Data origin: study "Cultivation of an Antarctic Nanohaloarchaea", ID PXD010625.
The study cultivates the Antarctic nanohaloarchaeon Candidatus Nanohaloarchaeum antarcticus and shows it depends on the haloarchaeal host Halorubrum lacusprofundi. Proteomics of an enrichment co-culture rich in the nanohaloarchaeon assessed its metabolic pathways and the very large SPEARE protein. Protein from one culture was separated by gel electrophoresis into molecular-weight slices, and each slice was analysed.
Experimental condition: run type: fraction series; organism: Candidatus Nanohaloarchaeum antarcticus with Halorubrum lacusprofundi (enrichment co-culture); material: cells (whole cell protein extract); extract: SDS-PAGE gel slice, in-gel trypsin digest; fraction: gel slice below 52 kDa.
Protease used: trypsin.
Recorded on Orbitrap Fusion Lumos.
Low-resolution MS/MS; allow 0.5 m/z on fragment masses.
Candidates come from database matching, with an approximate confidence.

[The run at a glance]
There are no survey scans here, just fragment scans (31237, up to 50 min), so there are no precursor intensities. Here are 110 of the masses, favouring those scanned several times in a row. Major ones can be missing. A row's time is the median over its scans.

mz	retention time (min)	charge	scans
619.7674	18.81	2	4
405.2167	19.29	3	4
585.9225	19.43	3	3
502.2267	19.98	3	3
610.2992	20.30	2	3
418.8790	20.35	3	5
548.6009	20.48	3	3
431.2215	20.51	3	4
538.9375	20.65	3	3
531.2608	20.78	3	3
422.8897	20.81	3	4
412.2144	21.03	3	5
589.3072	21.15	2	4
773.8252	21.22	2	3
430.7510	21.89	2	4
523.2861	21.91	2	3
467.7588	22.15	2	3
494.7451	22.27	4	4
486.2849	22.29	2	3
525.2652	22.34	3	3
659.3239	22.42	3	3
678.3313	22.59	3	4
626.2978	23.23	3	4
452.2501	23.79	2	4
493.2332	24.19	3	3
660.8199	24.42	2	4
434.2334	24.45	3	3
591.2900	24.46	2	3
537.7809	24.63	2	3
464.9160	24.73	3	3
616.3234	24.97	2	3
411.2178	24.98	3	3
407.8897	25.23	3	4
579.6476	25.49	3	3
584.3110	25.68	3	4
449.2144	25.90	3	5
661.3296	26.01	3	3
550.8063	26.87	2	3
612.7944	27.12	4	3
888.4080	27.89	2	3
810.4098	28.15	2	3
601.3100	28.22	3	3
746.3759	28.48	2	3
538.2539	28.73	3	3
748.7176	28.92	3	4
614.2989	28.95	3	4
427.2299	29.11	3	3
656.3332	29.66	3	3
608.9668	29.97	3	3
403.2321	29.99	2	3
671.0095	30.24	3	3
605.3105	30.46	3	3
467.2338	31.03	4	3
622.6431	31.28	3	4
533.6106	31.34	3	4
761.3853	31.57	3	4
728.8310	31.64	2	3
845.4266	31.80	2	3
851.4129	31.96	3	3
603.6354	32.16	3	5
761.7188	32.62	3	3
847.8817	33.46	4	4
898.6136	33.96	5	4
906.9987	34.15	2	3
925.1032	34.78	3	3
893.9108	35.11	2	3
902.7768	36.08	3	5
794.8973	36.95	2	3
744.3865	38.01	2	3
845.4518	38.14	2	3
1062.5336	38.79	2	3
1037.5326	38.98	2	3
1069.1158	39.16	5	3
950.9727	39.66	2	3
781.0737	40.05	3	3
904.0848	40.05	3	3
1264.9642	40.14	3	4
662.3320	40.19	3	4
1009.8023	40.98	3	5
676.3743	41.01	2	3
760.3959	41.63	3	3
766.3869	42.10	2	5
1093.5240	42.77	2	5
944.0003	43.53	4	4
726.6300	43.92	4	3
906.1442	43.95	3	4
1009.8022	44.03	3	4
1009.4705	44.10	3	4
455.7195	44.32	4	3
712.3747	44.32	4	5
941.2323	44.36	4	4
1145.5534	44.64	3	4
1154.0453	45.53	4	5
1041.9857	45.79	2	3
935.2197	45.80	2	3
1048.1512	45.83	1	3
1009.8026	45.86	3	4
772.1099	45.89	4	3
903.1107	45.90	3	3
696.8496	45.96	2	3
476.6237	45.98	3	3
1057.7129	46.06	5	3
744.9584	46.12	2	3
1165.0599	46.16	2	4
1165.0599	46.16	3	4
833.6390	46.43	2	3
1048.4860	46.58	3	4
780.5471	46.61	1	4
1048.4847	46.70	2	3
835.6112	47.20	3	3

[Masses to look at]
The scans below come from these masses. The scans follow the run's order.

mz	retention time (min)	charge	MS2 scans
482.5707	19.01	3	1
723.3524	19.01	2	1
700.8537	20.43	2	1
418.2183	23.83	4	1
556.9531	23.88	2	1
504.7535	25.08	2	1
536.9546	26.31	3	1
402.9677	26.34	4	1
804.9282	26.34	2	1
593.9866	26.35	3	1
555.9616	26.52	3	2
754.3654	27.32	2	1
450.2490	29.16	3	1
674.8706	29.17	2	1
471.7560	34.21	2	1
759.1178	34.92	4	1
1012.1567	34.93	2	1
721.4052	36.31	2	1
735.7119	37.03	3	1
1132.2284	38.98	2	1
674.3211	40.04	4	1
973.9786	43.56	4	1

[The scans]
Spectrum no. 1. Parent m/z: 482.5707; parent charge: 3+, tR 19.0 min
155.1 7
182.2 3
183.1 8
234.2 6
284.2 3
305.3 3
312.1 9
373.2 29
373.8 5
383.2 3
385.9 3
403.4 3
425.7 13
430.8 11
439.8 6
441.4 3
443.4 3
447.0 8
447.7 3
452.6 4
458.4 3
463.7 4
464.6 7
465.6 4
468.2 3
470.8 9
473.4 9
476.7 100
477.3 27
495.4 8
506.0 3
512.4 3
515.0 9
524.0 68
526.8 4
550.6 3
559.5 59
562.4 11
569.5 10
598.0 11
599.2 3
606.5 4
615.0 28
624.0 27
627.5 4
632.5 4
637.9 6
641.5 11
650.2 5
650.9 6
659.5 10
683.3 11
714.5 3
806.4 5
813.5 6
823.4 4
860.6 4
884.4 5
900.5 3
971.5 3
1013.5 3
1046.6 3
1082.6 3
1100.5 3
Best hit: QAEAGEDNRVAASK - 0.99
Ions assigned:
* 182.2 = b2-H2O
* 183.1 = b2-NH3
* 234.2 = y2
* 305.3 = y3
* 312.1 = b3-NH3
* 373.2 = y7++ or y11+++
* 383.2 = b4-NH3
* 430.8 = y8++
* 476.7 = prec-H2O+++
* 477.3 = b9-H2O++
* 495.4 = y9++
* 515.0 = y10-H2O++
* 524.0 = y10++
* 559.5 = y11++
* 562.4 = b11-H2O++
* 598.0 = b12-H2O++
* 615.0 = y12-H2O++
* 624.0 = y12++
* 641.5 = b13-H2O++
* 659.5 = y13++
* 683.3 = b7-H2O
* 860.6 = y8
* 1046.6 = y10

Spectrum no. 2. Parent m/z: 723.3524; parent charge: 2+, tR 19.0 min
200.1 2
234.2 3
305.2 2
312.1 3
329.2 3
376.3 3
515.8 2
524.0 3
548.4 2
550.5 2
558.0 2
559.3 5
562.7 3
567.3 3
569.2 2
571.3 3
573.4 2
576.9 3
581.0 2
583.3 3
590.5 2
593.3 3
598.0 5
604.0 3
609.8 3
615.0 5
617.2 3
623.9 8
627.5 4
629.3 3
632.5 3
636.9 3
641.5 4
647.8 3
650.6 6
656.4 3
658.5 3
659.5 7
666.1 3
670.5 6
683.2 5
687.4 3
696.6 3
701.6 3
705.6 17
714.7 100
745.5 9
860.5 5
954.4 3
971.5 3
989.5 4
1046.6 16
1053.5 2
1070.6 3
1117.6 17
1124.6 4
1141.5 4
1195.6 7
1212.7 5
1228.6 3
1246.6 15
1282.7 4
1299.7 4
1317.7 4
The same neutral mass as scan 1, at another charge and at about the same time. Shared peaks include scan 1's y2, y3, y8, y10, y11++ and y12++.
Best hit: QAEAGEDNRVAASK - 0.99
Ions assigned:
* 200.1 = b2
* 234.2 = y2
* 305.2 = y3
* 312.1 = b3-NH3
* 329.2 = b3
* 376.3 = y4
* 559.3 = y11++
* 569.2 = b6-NH3
* 623.9 = y12++
* 683.2 = b7-H2O
* 714.7 = prec-H2O++
* 745.5 = y7
* 860.5 = y8
* 954.4 = b9-NH3
* 989.5 = y9
* 1046.6 = y10
* 1053.5 = b10-NH3
* 1070.6 = b10
* 1117.6 = y11
* 1124.6 = b11-NH3
* 1141.5 = b11
* 1195.6 = b12-NH3
* 1212.7 = b12
* 1228.6 = y12-H2O
* 1246.6 = y12
* 1282.7 = b13-NH3
* 1317.7 = y13

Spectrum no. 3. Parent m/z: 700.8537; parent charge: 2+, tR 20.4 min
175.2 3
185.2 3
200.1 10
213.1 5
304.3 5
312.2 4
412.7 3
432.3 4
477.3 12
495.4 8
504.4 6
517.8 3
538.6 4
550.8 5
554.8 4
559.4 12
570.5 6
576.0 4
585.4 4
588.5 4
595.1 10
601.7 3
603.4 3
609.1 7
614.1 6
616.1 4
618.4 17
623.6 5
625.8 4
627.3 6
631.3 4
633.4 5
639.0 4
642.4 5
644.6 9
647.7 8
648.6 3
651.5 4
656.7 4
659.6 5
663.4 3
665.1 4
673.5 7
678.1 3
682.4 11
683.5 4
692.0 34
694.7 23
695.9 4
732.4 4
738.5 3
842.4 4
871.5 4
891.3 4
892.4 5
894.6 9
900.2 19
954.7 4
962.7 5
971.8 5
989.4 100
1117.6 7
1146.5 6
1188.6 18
Best hit: IVAKPSEEDEQR - 0.85
Ions assigned:
* 175.2 = y1
* 185.2 = a2
* 213.1 = b2
* 432.3 = y3
* 559.4 = y9++
* 595.1 = y10++
* 644.6 = y11++
* 692.0 = prec-H2O++
* 892.4 = y7
* 989.4 = y8
* 1117.6 = y9
* 1188.6 = y10

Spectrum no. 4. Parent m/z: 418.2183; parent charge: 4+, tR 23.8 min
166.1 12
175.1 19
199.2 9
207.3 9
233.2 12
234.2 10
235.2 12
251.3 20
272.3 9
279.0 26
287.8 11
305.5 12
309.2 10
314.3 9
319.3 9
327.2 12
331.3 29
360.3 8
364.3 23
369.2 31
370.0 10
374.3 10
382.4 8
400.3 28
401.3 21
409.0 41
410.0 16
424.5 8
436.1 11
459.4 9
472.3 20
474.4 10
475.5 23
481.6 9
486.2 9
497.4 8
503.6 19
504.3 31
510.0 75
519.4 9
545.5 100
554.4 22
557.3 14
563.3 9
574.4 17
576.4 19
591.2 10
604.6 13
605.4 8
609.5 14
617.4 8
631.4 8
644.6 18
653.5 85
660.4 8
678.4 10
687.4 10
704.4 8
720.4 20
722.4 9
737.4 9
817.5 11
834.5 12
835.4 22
Best hit: LIHPTTGDPYAGDRR isolated at M+1 - 0.99
Ions assigned:
* 175.1 = y1
* 199.2 = a2
* 331.3 = y2
* 364.3 = b3
* 369.2 = y6++
* 475.5 = y8++
* 545.5 = y10-H2O++
* 554.4 = y10++
* 574.4 = y5
* 653.5 = y12++
* 720.4 = b7 or y6-NH3
* 737.4 = y6
* 834.5 = y7
* 835.4 = b8

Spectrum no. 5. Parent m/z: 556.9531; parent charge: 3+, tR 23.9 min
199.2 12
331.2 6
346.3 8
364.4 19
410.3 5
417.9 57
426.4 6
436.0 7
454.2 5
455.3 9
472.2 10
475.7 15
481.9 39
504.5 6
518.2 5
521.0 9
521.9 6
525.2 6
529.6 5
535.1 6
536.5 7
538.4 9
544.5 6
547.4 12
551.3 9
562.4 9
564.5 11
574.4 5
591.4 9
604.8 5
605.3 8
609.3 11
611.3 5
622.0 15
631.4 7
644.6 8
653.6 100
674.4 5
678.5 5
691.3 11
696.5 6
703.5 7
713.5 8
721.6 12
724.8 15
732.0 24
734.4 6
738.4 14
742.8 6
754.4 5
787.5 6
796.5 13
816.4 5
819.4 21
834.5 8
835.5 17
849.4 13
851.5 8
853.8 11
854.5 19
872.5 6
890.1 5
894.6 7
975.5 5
Best hit: LIHPTTGDPYAGDRR - 0.99
Ions assigned:
* 199.2 = a2
* 331.2 = y2
* 346.3 = b3-H2O
* 364.4 = b3
* 417.9 = y7++
* 475.7 = y8++ or y13-H2O+++
* 481.9 = y13+++
* 551.3 = prec-H2O+++
* 562.4 = b5
* 574.4 = y5
* 604.8 = y11++
* 653.6 = y12++
* 834.5 = y7
* 835.5 = b8

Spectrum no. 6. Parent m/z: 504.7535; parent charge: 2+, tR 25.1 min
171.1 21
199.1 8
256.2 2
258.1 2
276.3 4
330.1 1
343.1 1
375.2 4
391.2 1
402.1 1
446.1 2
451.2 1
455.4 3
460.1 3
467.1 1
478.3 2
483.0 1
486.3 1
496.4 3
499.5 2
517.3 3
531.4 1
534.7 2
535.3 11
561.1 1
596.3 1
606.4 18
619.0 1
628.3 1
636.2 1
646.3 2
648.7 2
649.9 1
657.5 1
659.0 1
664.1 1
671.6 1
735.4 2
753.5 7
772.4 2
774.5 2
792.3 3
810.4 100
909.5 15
Best hit: VVGFAGSDEK - 0.99
Ions assigned:
* 171.1 = a2
* 199.1 = b2
* 256.2 = b3
* 258.1 = y2-H2O
* 276.3 = y2
* 375.2 = a4
* 455.4 = y9++
* 460.1 = y4-H2O
* 517.3 = y5-H2O
* 535.3 = y5
* 606.4 = y6
* 753.5 = y7
* 792.3 = y8-H2O
* 810.4 = y8
* 909.5 = y9

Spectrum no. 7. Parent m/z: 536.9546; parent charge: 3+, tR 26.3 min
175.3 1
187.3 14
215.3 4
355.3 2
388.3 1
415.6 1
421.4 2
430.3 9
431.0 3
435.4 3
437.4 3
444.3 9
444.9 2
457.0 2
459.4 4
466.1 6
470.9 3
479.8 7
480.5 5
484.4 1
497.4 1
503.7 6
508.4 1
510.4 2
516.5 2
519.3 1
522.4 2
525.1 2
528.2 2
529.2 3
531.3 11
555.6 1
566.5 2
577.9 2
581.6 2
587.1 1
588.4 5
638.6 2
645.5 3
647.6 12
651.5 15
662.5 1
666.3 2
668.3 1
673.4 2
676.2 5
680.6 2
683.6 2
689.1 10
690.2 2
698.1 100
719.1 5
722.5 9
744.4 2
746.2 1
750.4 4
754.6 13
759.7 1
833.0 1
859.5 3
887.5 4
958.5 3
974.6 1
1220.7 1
Best hit: TLTYRDHAITYVR - 0.99
Ions assigned:
* 187.3 = a2
* 215.3 = b2
* 421.4 = y7-H2O++
* 430.3 = y7++
* 435.4 = b7-H2O++
* 437.4 = y3
* 444.3 = b7++
* 470.9 = b8-H2O++
* 479.8 = b8++
* 531.3 = prec-H2O+++
* 647.6 = y10++
* 651.5 = y5
* 689.1 = y11-H2O++
* 698.1 = y11++
* 722.5 = y6
* 750.4 = b6
* 754.6 = y12++
* 859.5 = y7
* 887.5 = b7
* 958.5 = b8
* 974.6 = y8

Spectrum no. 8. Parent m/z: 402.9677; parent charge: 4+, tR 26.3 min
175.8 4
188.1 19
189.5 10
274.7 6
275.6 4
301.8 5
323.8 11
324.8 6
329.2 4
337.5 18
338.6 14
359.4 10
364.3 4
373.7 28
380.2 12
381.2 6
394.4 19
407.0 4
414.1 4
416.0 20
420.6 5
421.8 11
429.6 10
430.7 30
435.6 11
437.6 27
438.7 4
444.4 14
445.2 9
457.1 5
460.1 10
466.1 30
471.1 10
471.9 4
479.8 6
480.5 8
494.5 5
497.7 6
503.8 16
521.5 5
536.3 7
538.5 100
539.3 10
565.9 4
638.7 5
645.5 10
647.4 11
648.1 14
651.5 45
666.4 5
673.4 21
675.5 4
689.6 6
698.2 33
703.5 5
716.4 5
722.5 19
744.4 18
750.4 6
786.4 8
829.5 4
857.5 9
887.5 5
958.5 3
The same neutral mass as scan 7, at another charge and at about the same time. The peaks in common include scan 7's b7++, b8, y3, y5, y6, y7++, y10++ and y11++.
Best hit: TLTYRDHAITYVR - 0.99
Ions assigned:
* 430.7 = y7++
* 435.6 = b7-H2O++
* 437.6 = y3
* 438.7 = y3 isotope
* 444.4 = b7++
* 471.1 = b8-H2O++
* 536.3 = b9++
* 538.5 = y4
* 539.3 = y4 isotope
* 565.9 = y9++
* 647.4 = y10++
* 651.5 = y5
* 698.2 = y11++
* 722.5 = y6
* 750.4 = b6
* 887.5 = b7
* 958.5 = b8

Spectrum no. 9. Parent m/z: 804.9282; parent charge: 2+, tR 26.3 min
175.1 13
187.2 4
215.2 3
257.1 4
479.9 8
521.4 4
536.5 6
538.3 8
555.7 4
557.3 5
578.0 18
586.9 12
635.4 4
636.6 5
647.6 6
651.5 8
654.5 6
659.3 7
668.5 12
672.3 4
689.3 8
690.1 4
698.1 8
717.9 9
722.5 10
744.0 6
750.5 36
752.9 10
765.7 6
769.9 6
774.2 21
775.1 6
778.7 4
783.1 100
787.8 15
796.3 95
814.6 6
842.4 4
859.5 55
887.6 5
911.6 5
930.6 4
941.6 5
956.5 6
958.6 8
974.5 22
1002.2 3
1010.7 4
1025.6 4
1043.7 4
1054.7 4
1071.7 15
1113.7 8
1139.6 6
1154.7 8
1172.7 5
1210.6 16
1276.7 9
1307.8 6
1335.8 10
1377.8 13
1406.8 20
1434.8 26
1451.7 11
Same neutral mass as scan 7, at another charge and at about the same time. Recurring here: that scan's b8, b8++, y5, y6, y7, y8, y10++ and y11++.
Best hit: TLTYRDHAITYVR - 0.99
Ions assigned:
* 175.1 = y1
* 187.2 = a2
* 215.2 = b2
* 257.1 = y2-NH3
* 479.9 = b8++
* 521.4 = y4-NH3
* 538.3 = y4
* 578.0 = b10-H2O++
* 586.9 = b10++
* 635.4 = b5
* 647.6 = y10++
* 651.5 = y5
* 668.5 = b11++
* 698.1 = y11++
* 717.9 = b12++
* 722.5 = y6
* 750.5 = b6
* 796.3 = prec-H2O++
* 842.4 = y7-NH3
* 859.5 = y7
* 887.6 = b7
* 930.6 = a8
* 941.6 = b8-NH3
* 956.5 = y8-H2O
* 958.6 = b8
* 974.5 = y8
* 1054.7 = b9-NH3
* 1071.7 = b9
* 1113.7 = y9-NH3
* 1154.7 = b10-H2O
* 1172.7 = b10
* 1276.7 = y10-NH3
* 1335.8 = b11
* 1377.8 = y11-NH3
* 1406.8 = a12
* 1434.8 = b12

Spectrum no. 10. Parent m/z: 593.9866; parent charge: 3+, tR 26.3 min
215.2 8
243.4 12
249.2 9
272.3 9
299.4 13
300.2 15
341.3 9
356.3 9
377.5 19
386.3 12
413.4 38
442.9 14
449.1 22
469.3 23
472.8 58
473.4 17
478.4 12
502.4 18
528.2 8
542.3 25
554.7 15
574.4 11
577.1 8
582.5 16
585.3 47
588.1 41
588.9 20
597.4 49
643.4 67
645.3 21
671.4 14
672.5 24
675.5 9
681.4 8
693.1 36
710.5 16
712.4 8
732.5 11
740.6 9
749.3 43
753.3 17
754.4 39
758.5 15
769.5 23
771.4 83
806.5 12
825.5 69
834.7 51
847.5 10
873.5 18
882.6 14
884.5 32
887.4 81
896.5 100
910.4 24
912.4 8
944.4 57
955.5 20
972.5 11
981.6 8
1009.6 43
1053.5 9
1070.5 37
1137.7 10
Best hit: RLAQQLDALQTEHTR - 0.99
Ions assigned:
* 299.4 = b5++
* 341.3 = b3
* 386.3 = y6++
* 413.4 = y3 or b7++
* 442.9 = y7++
* 449.1 = b8++
* 469.3 = b4
* 478.4 = y8++
* 542.3 = y4
* 588.1 = prec-H2O+++
* 597.4 = b5
* 643.4 = y5
* 675.5 = b12-H2O++
* 710.5 = b6
* 753.3 = b13++ or y6-H2O
* 771.4 = y6
* 825.5 = b7
* 884.5 = y7
* 896.5 = b8
* 955.5 = y8
* 1009.6 = b9
* 1053.5 = y9-NH3
* 1070.5 = y9
* 1137.7 = b10

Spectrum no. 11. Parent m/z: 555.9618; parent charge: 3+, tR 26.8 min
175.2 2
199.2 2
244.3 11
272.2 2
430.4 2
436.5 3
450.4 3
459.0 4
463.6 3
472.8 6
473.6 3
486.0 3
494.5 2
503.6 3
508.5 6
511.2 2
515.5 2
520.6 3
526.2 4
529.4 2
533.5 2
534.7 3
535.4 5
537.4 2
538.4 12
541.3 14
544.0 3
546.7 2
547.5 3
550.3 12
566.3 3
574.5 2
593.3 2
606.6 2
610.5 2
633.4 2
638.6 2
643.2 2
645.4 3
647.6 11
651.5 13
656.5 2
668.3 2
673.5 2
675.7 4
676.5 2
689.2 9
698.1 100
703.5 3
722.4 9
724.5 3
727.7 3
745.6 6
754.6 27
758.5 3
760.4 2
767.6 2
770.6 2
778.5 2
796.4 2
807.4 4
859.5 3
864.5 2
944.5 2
Compared with scan 7, this peptide measures about 57.02 Da heavier. Recurring here: that scan's y5, y6, y7, y10++, y11++ and y12++. Moved by the same mass, divided by the ion's charge: scan 7's b2 to 272.2, b6 to 807.4, b7++ to 472.8.
Best hit: (cam)-TLTYRDHAITYVR - 0.85
Ions assigned:
* 244.3 = a2
* 272.2 = b2
* 472.8 = b7++
* 538.4 = y4
* 550.3 = prec-H2O+++
* 647.6 = y10++
* 651.5 = y5
* 689.2 = y11-H2O++ or y11-NH3++
* 698.1 = y11++
* 722.4 = y6
* 754.6 = y12++
* 807.4 = b6
* 859.5 = y7

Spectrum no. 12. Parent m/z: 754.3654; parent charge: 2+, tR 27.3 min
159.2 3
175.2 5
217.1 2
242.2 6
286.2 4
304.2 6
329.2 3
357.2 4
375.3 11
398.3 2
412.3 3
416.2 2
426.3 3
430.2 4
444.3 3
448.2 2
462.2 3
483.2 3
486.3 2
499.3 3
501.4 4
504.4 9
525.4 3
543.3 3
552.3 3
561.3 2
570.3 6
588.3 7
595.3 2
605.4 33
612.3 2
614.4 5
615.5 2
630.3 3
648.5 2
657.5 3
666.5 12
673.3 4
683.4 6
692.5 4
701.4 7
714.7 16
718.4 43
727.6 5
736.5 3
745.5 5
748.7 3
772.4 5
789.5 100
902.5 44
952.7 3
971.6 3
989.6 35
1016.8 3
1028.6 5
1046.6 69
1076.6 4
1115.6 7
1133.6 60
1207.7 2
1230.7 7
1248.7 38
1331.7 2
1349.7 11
Best hit: ASTDSGSIALTEAER - 0.99
Ions assigned:
* 159.2 = b2
* 175.2 = y1
* 242.2 = b3-H2O
* 286.2 = y2-H2O
* 304.2 = y2
* 375.3 = y3 or b4
* 444.3 = b5-H2O
* 462.2 = b5
* 501.4 = b6-H2O
* 504.4 = y4
* 605.4 = y5
* 666.5 = y13-H2O++
* 718.4 = y6
* 745.5 = prec-H2O++
* 789.5 = y7
* 902.5 = y8
* 971.6 = y9-H2O
* 989.6 = y9
* 1028.6 = y10-H2O
* 1046.6 = y10
* 1133.6 = y11
* 1230.7 = y12-H2O
* 1248.7 = y12
* 1331.7 = y13-H2O
* 1349.7 = y13

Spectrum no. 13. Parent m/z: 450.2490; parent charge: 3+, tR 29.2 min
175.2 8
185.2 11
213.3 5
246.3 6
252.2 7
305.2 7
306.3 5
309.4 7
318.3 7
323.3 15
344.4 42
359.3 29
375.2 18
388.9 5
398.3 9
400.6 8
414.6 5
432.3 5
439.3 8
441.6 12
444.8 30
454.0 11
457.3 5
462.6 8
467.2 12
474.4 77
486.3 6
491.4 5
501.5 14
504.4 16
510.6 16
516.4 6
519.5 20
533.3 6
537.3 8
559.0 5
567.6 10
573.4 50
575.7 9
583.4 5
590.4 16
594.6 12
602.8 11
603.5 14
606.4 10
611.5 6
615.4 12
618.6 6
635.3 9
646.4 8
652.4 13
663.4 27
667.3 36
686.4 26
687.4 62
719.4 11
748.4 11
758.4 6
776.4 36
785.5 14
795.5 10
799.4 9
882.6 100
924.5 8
Best hit: GSANHPVLVDLAR - 0.99
Ions assigned:
* 175.2 = y1
* 246.3 = y2
* 323.3 = b7-H2O++
* 359.3 = y3
* 388.9 = b8++
* 439.3 = a5
* 457.3 = y4-NH3
* 467.2 = b5
* 474.4 = y4
* 501.5 = y9-H2O++
* 510.6 = y9++
* 567.6 = y10++
* 573.4 = y5
* 602.8 = y11++
* 663.4 = b7
* 686.4 = y6
* 758.4 = b8-H2O
* 776.4 = b8
* 785.5 = y7
* 882.6 = y8

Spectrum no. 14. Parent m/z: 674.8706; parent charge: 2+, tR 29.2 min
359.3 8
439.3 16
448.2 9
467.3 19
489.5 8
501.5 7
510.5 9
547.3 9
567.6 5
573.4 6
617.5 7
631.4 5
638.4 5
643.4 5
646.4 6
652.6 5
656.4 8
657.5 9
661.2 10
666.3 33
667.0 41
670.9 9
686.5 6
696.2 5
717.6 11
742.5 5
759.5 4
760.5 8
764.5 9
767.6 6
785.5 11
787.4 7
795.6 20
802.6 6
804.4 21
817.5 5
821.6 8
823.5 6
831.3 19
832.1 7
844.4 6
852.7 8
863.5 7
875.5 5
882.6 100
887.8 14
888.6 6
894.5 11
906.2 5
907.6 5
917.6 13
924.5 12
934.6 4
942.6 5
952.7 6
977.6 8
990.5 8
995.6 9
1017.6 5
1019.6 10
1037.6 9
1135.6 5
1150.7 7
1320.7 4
Same neutral mass as scan 13, in a different charge state and at about the same time. The peaks in common include scan 13's b5, y3, y5, y6, y7, y8, y9++ and y10++.
Best hit: GSANHPVLVDLAR - 0.99
Ions assigned:
* 359.3 = y3
* 439.3 = a5
* 467.3 = b5
* 510.5 = y9++
* 547.3 = b6-NH3
* 567.6 = y10++
* 573.4 = y5
* 666.3 = prec-H2O++
* 686.5 = y6
* 759.5 = b8-NH3
* 767.6 = y7-H2O
* 785.5 = y7
* 875.5 = b9
* 882.6 = y8
* 990.5 = b10
* 1019.6 = y9

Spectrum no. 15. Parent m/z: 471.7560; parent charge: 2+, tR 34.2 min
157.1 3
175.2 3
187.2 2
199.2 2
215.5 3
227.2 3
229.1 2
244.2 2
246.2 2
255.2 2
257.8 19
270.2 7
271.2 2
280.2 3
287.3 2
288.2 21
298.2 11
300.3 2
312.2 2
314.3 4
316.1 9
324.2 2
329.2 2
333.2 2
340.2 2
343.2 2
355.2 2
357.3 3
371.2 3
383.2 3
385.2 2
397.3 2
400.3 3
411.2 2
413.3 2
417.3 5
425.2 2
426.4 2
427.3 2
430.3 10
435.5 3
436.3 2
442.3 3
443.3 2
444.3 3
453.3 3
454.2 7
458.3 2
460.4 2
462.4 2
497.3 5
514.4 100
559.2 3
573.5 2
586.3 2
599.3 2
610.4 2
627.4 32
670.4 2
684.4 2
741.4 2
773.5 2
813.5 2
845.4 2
Best hit: EWLPELR - 0.95
Ions assigned:
* 157.1 = y1-H2O
* 175.2 = y1
* 257.8 = y4++
* 270.2 = y2-H2O
* 288.2 = y2 or a2
* 298.2 = b2-H2O
* 314.3 = y5++
* 316.1 = b2
* 400.3 = y3-NH3
* 411.2 = b3-H2O
* 417.3 = y3
* 497.3 = y4-NH3
* 514.4 = y4
* 610.4 = y5-NH3
* 627.4 = y5
* 813.5 = y6

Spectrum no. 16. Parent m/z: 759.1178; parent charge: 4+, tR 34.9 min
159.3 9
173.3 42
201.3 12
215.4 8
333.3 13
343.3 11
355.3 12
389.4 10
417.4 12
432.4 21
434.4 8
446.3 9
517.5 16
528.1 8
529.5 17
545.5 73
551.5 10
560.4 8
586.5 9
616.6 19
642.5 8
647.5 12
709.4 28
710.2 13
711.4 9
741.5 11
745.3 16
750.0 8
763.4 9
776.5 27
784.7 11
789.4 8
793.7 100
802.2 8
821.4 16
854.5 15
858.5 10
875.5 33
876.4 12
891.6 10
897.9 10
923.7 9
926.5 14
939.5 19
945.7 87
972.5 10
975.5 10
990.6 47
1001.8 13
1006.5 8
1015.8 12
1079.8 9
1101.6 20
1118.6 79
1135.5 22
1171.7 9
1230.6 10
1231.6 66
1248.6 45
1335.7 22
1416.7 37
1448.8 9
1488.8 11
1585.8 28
Best hit: SLGSEVSTDKSDEIPAWLQDVENTKER - 0.90
Ions assigned:
* 173.3 = b4++ or a2
* 201.3 = b2
* 432.4 = y3
* 529.5 = y13+++
* 616.6 = y10++
* 647.5 = y5
* 709.4 = y11++
* 776.5 = y6
* 793.7 = y13++
* 821.4 = y21+++
* 854.5 = y22+++
* 858.5 = y7-NH3 or b9-H2O
* 875.5 = y7
* 926.5 = y24+++
* 990.6 = y8
* 1006.5 = y17-H2O++
* 1015.8 = y17++
* 1079.8 = y18++
* 1101.6 = y9-NH3
* 1118.6 = y9
* 1231.6 = y10
* 1335.7 = b13
* 1416.7 = y25++
* 1448.8 = b14
* 1488.8 = y12
* 1585.8 = y13

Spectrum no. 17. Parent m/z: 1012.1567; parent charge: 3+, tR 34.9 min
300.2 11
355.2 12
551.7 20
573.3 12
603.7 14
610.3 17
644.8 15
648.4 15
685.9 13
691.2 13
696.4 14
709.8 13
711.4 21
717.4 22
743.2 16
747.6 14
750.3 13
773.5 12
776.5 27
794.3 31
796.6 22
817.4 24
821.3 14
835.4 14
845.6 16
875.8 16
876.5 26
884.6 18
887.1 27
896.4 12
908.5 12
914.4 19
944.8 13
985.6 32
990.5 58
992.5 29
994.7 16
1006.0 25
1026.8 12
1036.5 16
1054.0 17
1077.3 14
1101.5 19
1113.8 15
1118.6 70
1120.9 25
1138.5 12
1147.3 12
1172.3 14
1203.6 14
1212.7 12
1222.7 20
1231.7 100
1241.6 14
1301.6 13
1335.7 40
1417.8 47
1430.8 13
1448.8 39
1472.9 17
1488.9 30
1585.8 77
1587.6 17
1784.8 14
Best hit: SLGSEVSTDKSDEIPAWLQDVENTKER isolated at M+1 - 0.98
Ions assigned:
* 573.3 = b6
* 610.3 = y15+++
* 648.4 = y16+++
* 773.5 = b15++
* 776.5 = y6
* 821.3 = y21+++
* 876.5 = b9
* 990.5 = y8
* 1006.0 = prec-H2O+++
* 1118.6 = y9
* 1231.7 = y10
* 1301.6 = b24++
* 1335.7 = b13
* 1417.8 = y11
* 1448.8 = b14
* 1488.9 = y12
* 1585.8 = y13

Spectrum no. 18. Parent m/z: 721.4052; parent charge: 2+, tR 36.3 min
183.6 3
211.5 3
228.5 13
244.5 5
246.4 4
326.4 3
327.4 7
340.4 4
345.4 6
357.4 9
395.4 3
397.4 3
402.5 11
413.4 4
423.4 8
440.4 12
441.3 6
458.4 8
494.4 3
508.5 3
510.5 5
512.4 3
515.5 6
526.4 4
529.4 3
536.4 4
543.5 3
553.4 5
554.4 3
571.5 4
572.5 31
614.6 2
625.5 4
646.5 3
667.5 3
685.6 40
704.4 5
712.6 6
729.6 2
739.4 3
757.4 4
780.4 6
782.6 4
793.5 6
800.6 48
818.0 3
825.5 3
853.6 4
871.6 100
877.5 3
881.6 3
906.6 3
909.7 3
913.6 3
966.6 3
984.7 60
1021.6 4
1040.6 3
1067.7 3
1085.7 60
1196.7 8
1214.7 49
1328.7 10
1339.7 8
Best hit: LNETLADLGLGVRA - 0.99
Ions assigned:
* 228.5 = b2
* 246.4 = y2
* 327.4 = y3-H2O
* 340.4 = b3-NH3
* 345.4 = y3
* 357.4 = b3
* 402.5 = y4
* 440.4 = b4-H2O
* 458.4 = b4
* 515.5 = y5
* 553.4 = b5-H2O
* 571.5 = b5
* 572.5 = y6
* 614.6 = a6
* 625.5 = b6-NH3
* 685.6 = y7
* 712.6 = prec-H2O++
* 729.6 = a7
* 739.4 = b7-H2O
* 757.4 = b7
* 782.6 = y8-H2O
* 800.6 = y8
* 871.6 = y9
* 909.7 = b9-H2O
* 966.6 = y10-H2O
* 984.7 = y10
* 1040.6 = b10
* 1085.7 = y11
* 1196.7 = b12
* 1214.7 = y12
* 1328.7 = y13

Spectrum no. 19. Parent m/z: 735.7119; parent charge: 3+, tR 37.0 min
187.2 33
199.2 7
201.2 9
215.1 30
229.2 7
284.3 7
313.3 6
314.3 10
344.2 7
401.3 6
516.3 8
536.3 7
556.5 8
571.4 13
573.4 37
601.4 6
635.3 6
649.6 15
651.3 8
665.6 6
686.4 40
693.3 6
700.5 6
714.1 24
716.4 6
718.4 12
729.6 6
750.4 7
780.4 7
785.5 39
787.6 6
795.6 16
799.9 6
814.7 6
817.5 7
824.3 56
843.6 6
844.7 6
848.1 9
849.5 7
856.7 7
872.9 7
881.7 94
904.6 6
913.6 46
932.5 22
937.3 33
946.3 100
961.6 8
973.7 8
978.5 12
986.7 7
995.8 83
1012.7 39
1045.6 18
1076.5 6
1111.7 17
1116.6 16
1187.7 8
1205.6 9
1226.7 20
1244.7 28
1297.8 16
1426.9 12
Best hit: DVVEDGYEADVVKVLGGGQVR isolated at M+1 - 0.99
Ions assigned:
* 187.2 = a2
* 215.1 = b2
* 314.3 = b3
* 516.3 = y5
* 556.5 = y11++
* 573.4 = y6
* 649.6 = y13++
* 686.4 = y7
* 714.1 = y14++
* 729.6 = prec-H2O+++
* 750.4 = a7
* 785.5 = y8
* 795.6 = y15++
* 824.3 = y16++
* 881.7 = y17++
* 913.6 = y9
* 946.3 = y18++
* 978.5 = b9
* 986.7 = y19-H2O++
* 995.8 = y19++
* 1012.7 = y10
* 1111.7 = y11
* 1226.7 = y12
* 1297.8 = y13
* 1426.9 = y14

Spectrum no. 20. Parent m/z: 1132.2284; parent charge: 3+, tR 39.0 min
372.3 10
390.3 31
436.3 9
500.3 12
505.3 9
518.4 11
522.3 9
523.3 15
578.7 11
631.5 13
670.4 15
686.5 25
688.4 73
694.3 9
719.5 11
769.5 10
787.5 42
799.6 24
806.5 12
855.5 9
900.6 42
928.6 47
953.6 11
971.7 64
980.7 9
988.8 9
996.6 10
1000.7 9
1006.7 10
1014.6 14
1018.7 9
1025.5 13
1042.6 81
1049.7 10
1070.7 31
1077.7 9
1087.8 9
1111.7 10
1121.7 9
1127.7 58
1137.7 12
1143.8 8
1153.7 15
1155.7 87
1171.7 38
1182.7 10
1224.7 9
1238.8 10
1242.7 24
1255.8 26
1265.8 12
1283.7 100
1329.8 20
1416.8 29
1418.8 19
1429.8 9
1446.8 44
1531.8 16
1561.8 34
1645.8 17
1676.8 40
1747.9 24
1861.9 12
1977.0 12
Best hit: unknown

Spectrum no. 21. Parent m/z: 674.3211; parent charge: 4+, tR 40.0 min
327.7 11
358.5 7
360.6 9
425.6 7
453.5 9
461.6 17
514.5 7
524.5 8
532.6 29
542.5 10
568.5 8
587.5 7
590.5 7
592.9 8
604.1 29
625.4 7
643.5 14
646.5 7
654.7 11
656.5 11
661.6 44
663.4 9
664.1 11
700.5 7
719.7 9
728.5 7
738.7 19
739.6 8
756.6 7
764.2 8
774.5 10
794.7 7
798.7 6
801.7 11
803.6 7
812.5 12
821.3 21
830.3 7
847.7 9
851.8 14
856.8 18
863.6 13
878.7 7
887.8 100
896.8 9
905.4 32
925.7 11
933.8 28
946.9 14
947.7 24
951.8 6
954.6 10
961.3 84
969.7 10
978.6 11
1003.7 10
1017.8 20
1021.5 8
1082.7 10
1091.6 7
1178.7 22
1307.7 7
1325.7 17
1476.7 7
Best hit: APEPDVERFHEFFGDFLEATGQR - 0.95
Ions assigned:
* 360.6 = y3
* 461.6 = y4
* 514.5 = y5-H2O
* 532.6 = y5
* 643.5 = y6-H2O
* 654.7 = b11++
* 661.6 = y6
* 738.7 = b7
* 739.6 = b7 isotope
* 756.6 = y7-H2O
* 774.5 = y7
* 801.7 = b13++
* 821.3 = b14-H2O++
* 830.3 = b14++
* 878.7 = b15-H2O++
* 887.8 = b15++
* 961.3 = b16++
* 1017.8 = b17++
* 1178.7 = b10
* 1307.7 = b11

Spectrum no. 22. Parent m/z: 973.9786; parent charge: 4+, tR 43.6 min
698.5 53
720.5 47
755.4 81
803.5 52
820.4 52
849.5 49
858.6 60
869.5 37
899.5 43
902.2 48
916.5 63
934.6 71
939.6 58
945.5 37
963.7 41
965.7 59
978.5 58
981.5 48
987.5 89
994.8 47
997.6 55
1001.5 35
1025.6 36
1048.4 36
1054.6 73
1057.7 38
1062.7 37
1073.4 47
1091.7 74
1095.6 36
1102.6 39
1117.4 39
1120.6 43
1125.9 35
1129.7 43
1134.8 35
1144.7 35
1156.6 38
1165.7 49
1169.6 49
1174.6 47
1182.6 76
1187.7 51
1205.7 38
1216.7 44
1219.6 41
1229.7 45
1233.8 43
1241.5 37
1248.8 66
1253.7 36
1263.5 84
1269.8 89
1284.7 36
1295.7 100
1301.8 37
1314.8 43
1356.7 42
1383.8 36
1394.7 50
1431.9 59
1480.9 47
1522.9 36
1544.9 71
Best hit: QEYGIETLPPNLGAAVEELETDEVLQDALGPHTSEK - 0.90
Ions assigned:
* 698.5 = y6
* 755.4 = y7
* 934.6 = b8
* 939.6 = y9
* 1054.6 = y10
* 1120.6 = y20++
* 1182.6 = y11
* 1205.7 = y22++
* 1269.8 = y24++
* 1295.7 = y12
* 1394.7 = y13
* 1431.9 = y27++

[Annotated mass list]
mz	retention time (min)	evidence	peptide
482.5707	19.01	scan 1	QAEAGEDNRVAASK
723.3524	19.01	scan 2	QAEAGEDNRVAASK
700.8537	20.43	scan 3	IVAKPSEEDEQR
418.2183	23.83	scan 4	LIHPTTGDPYAGDRR isolated at M+1
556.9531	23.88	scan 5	LIHPTTGDPYAGDRR
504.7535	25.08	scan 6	VVGFAGSDEK
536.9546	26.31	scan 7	TLTYRDHAITYVR
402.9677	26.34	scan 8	TLTYRDHAITYVR
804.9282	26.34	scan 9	TLTYRDHAITYVR
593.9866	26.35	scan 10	RLAQQLDALQTEHTR
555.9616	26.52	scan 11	(cam)-TLTYRDHAITYVR
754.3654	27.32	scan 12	ASTDSGSIALTEAER
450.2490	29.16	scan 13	GSANHPVLVDLAR
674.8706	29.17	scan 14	GSANHPVLVDLAR
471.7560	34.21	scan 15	EWLPELR
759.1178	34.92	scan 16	SLGSEVSTDKSDEIPAWLQDVENTKER
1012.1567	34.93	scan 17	SLGSEVSTDKSDEIPAWLQDVENTKER isolated at M+1
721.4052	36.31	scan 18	LNETLADLGLGVRA
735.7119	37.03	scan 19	DVVEDGYEADVVKVLGGGQVR isolated at M+1
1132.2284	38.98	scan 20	not assigned
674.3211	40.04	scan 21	APEPDVERFHEFFGDFLEATGQR
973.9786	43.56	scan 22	QEYGIETLPPNLGAAVEELETDEVLQDALGPHTSEK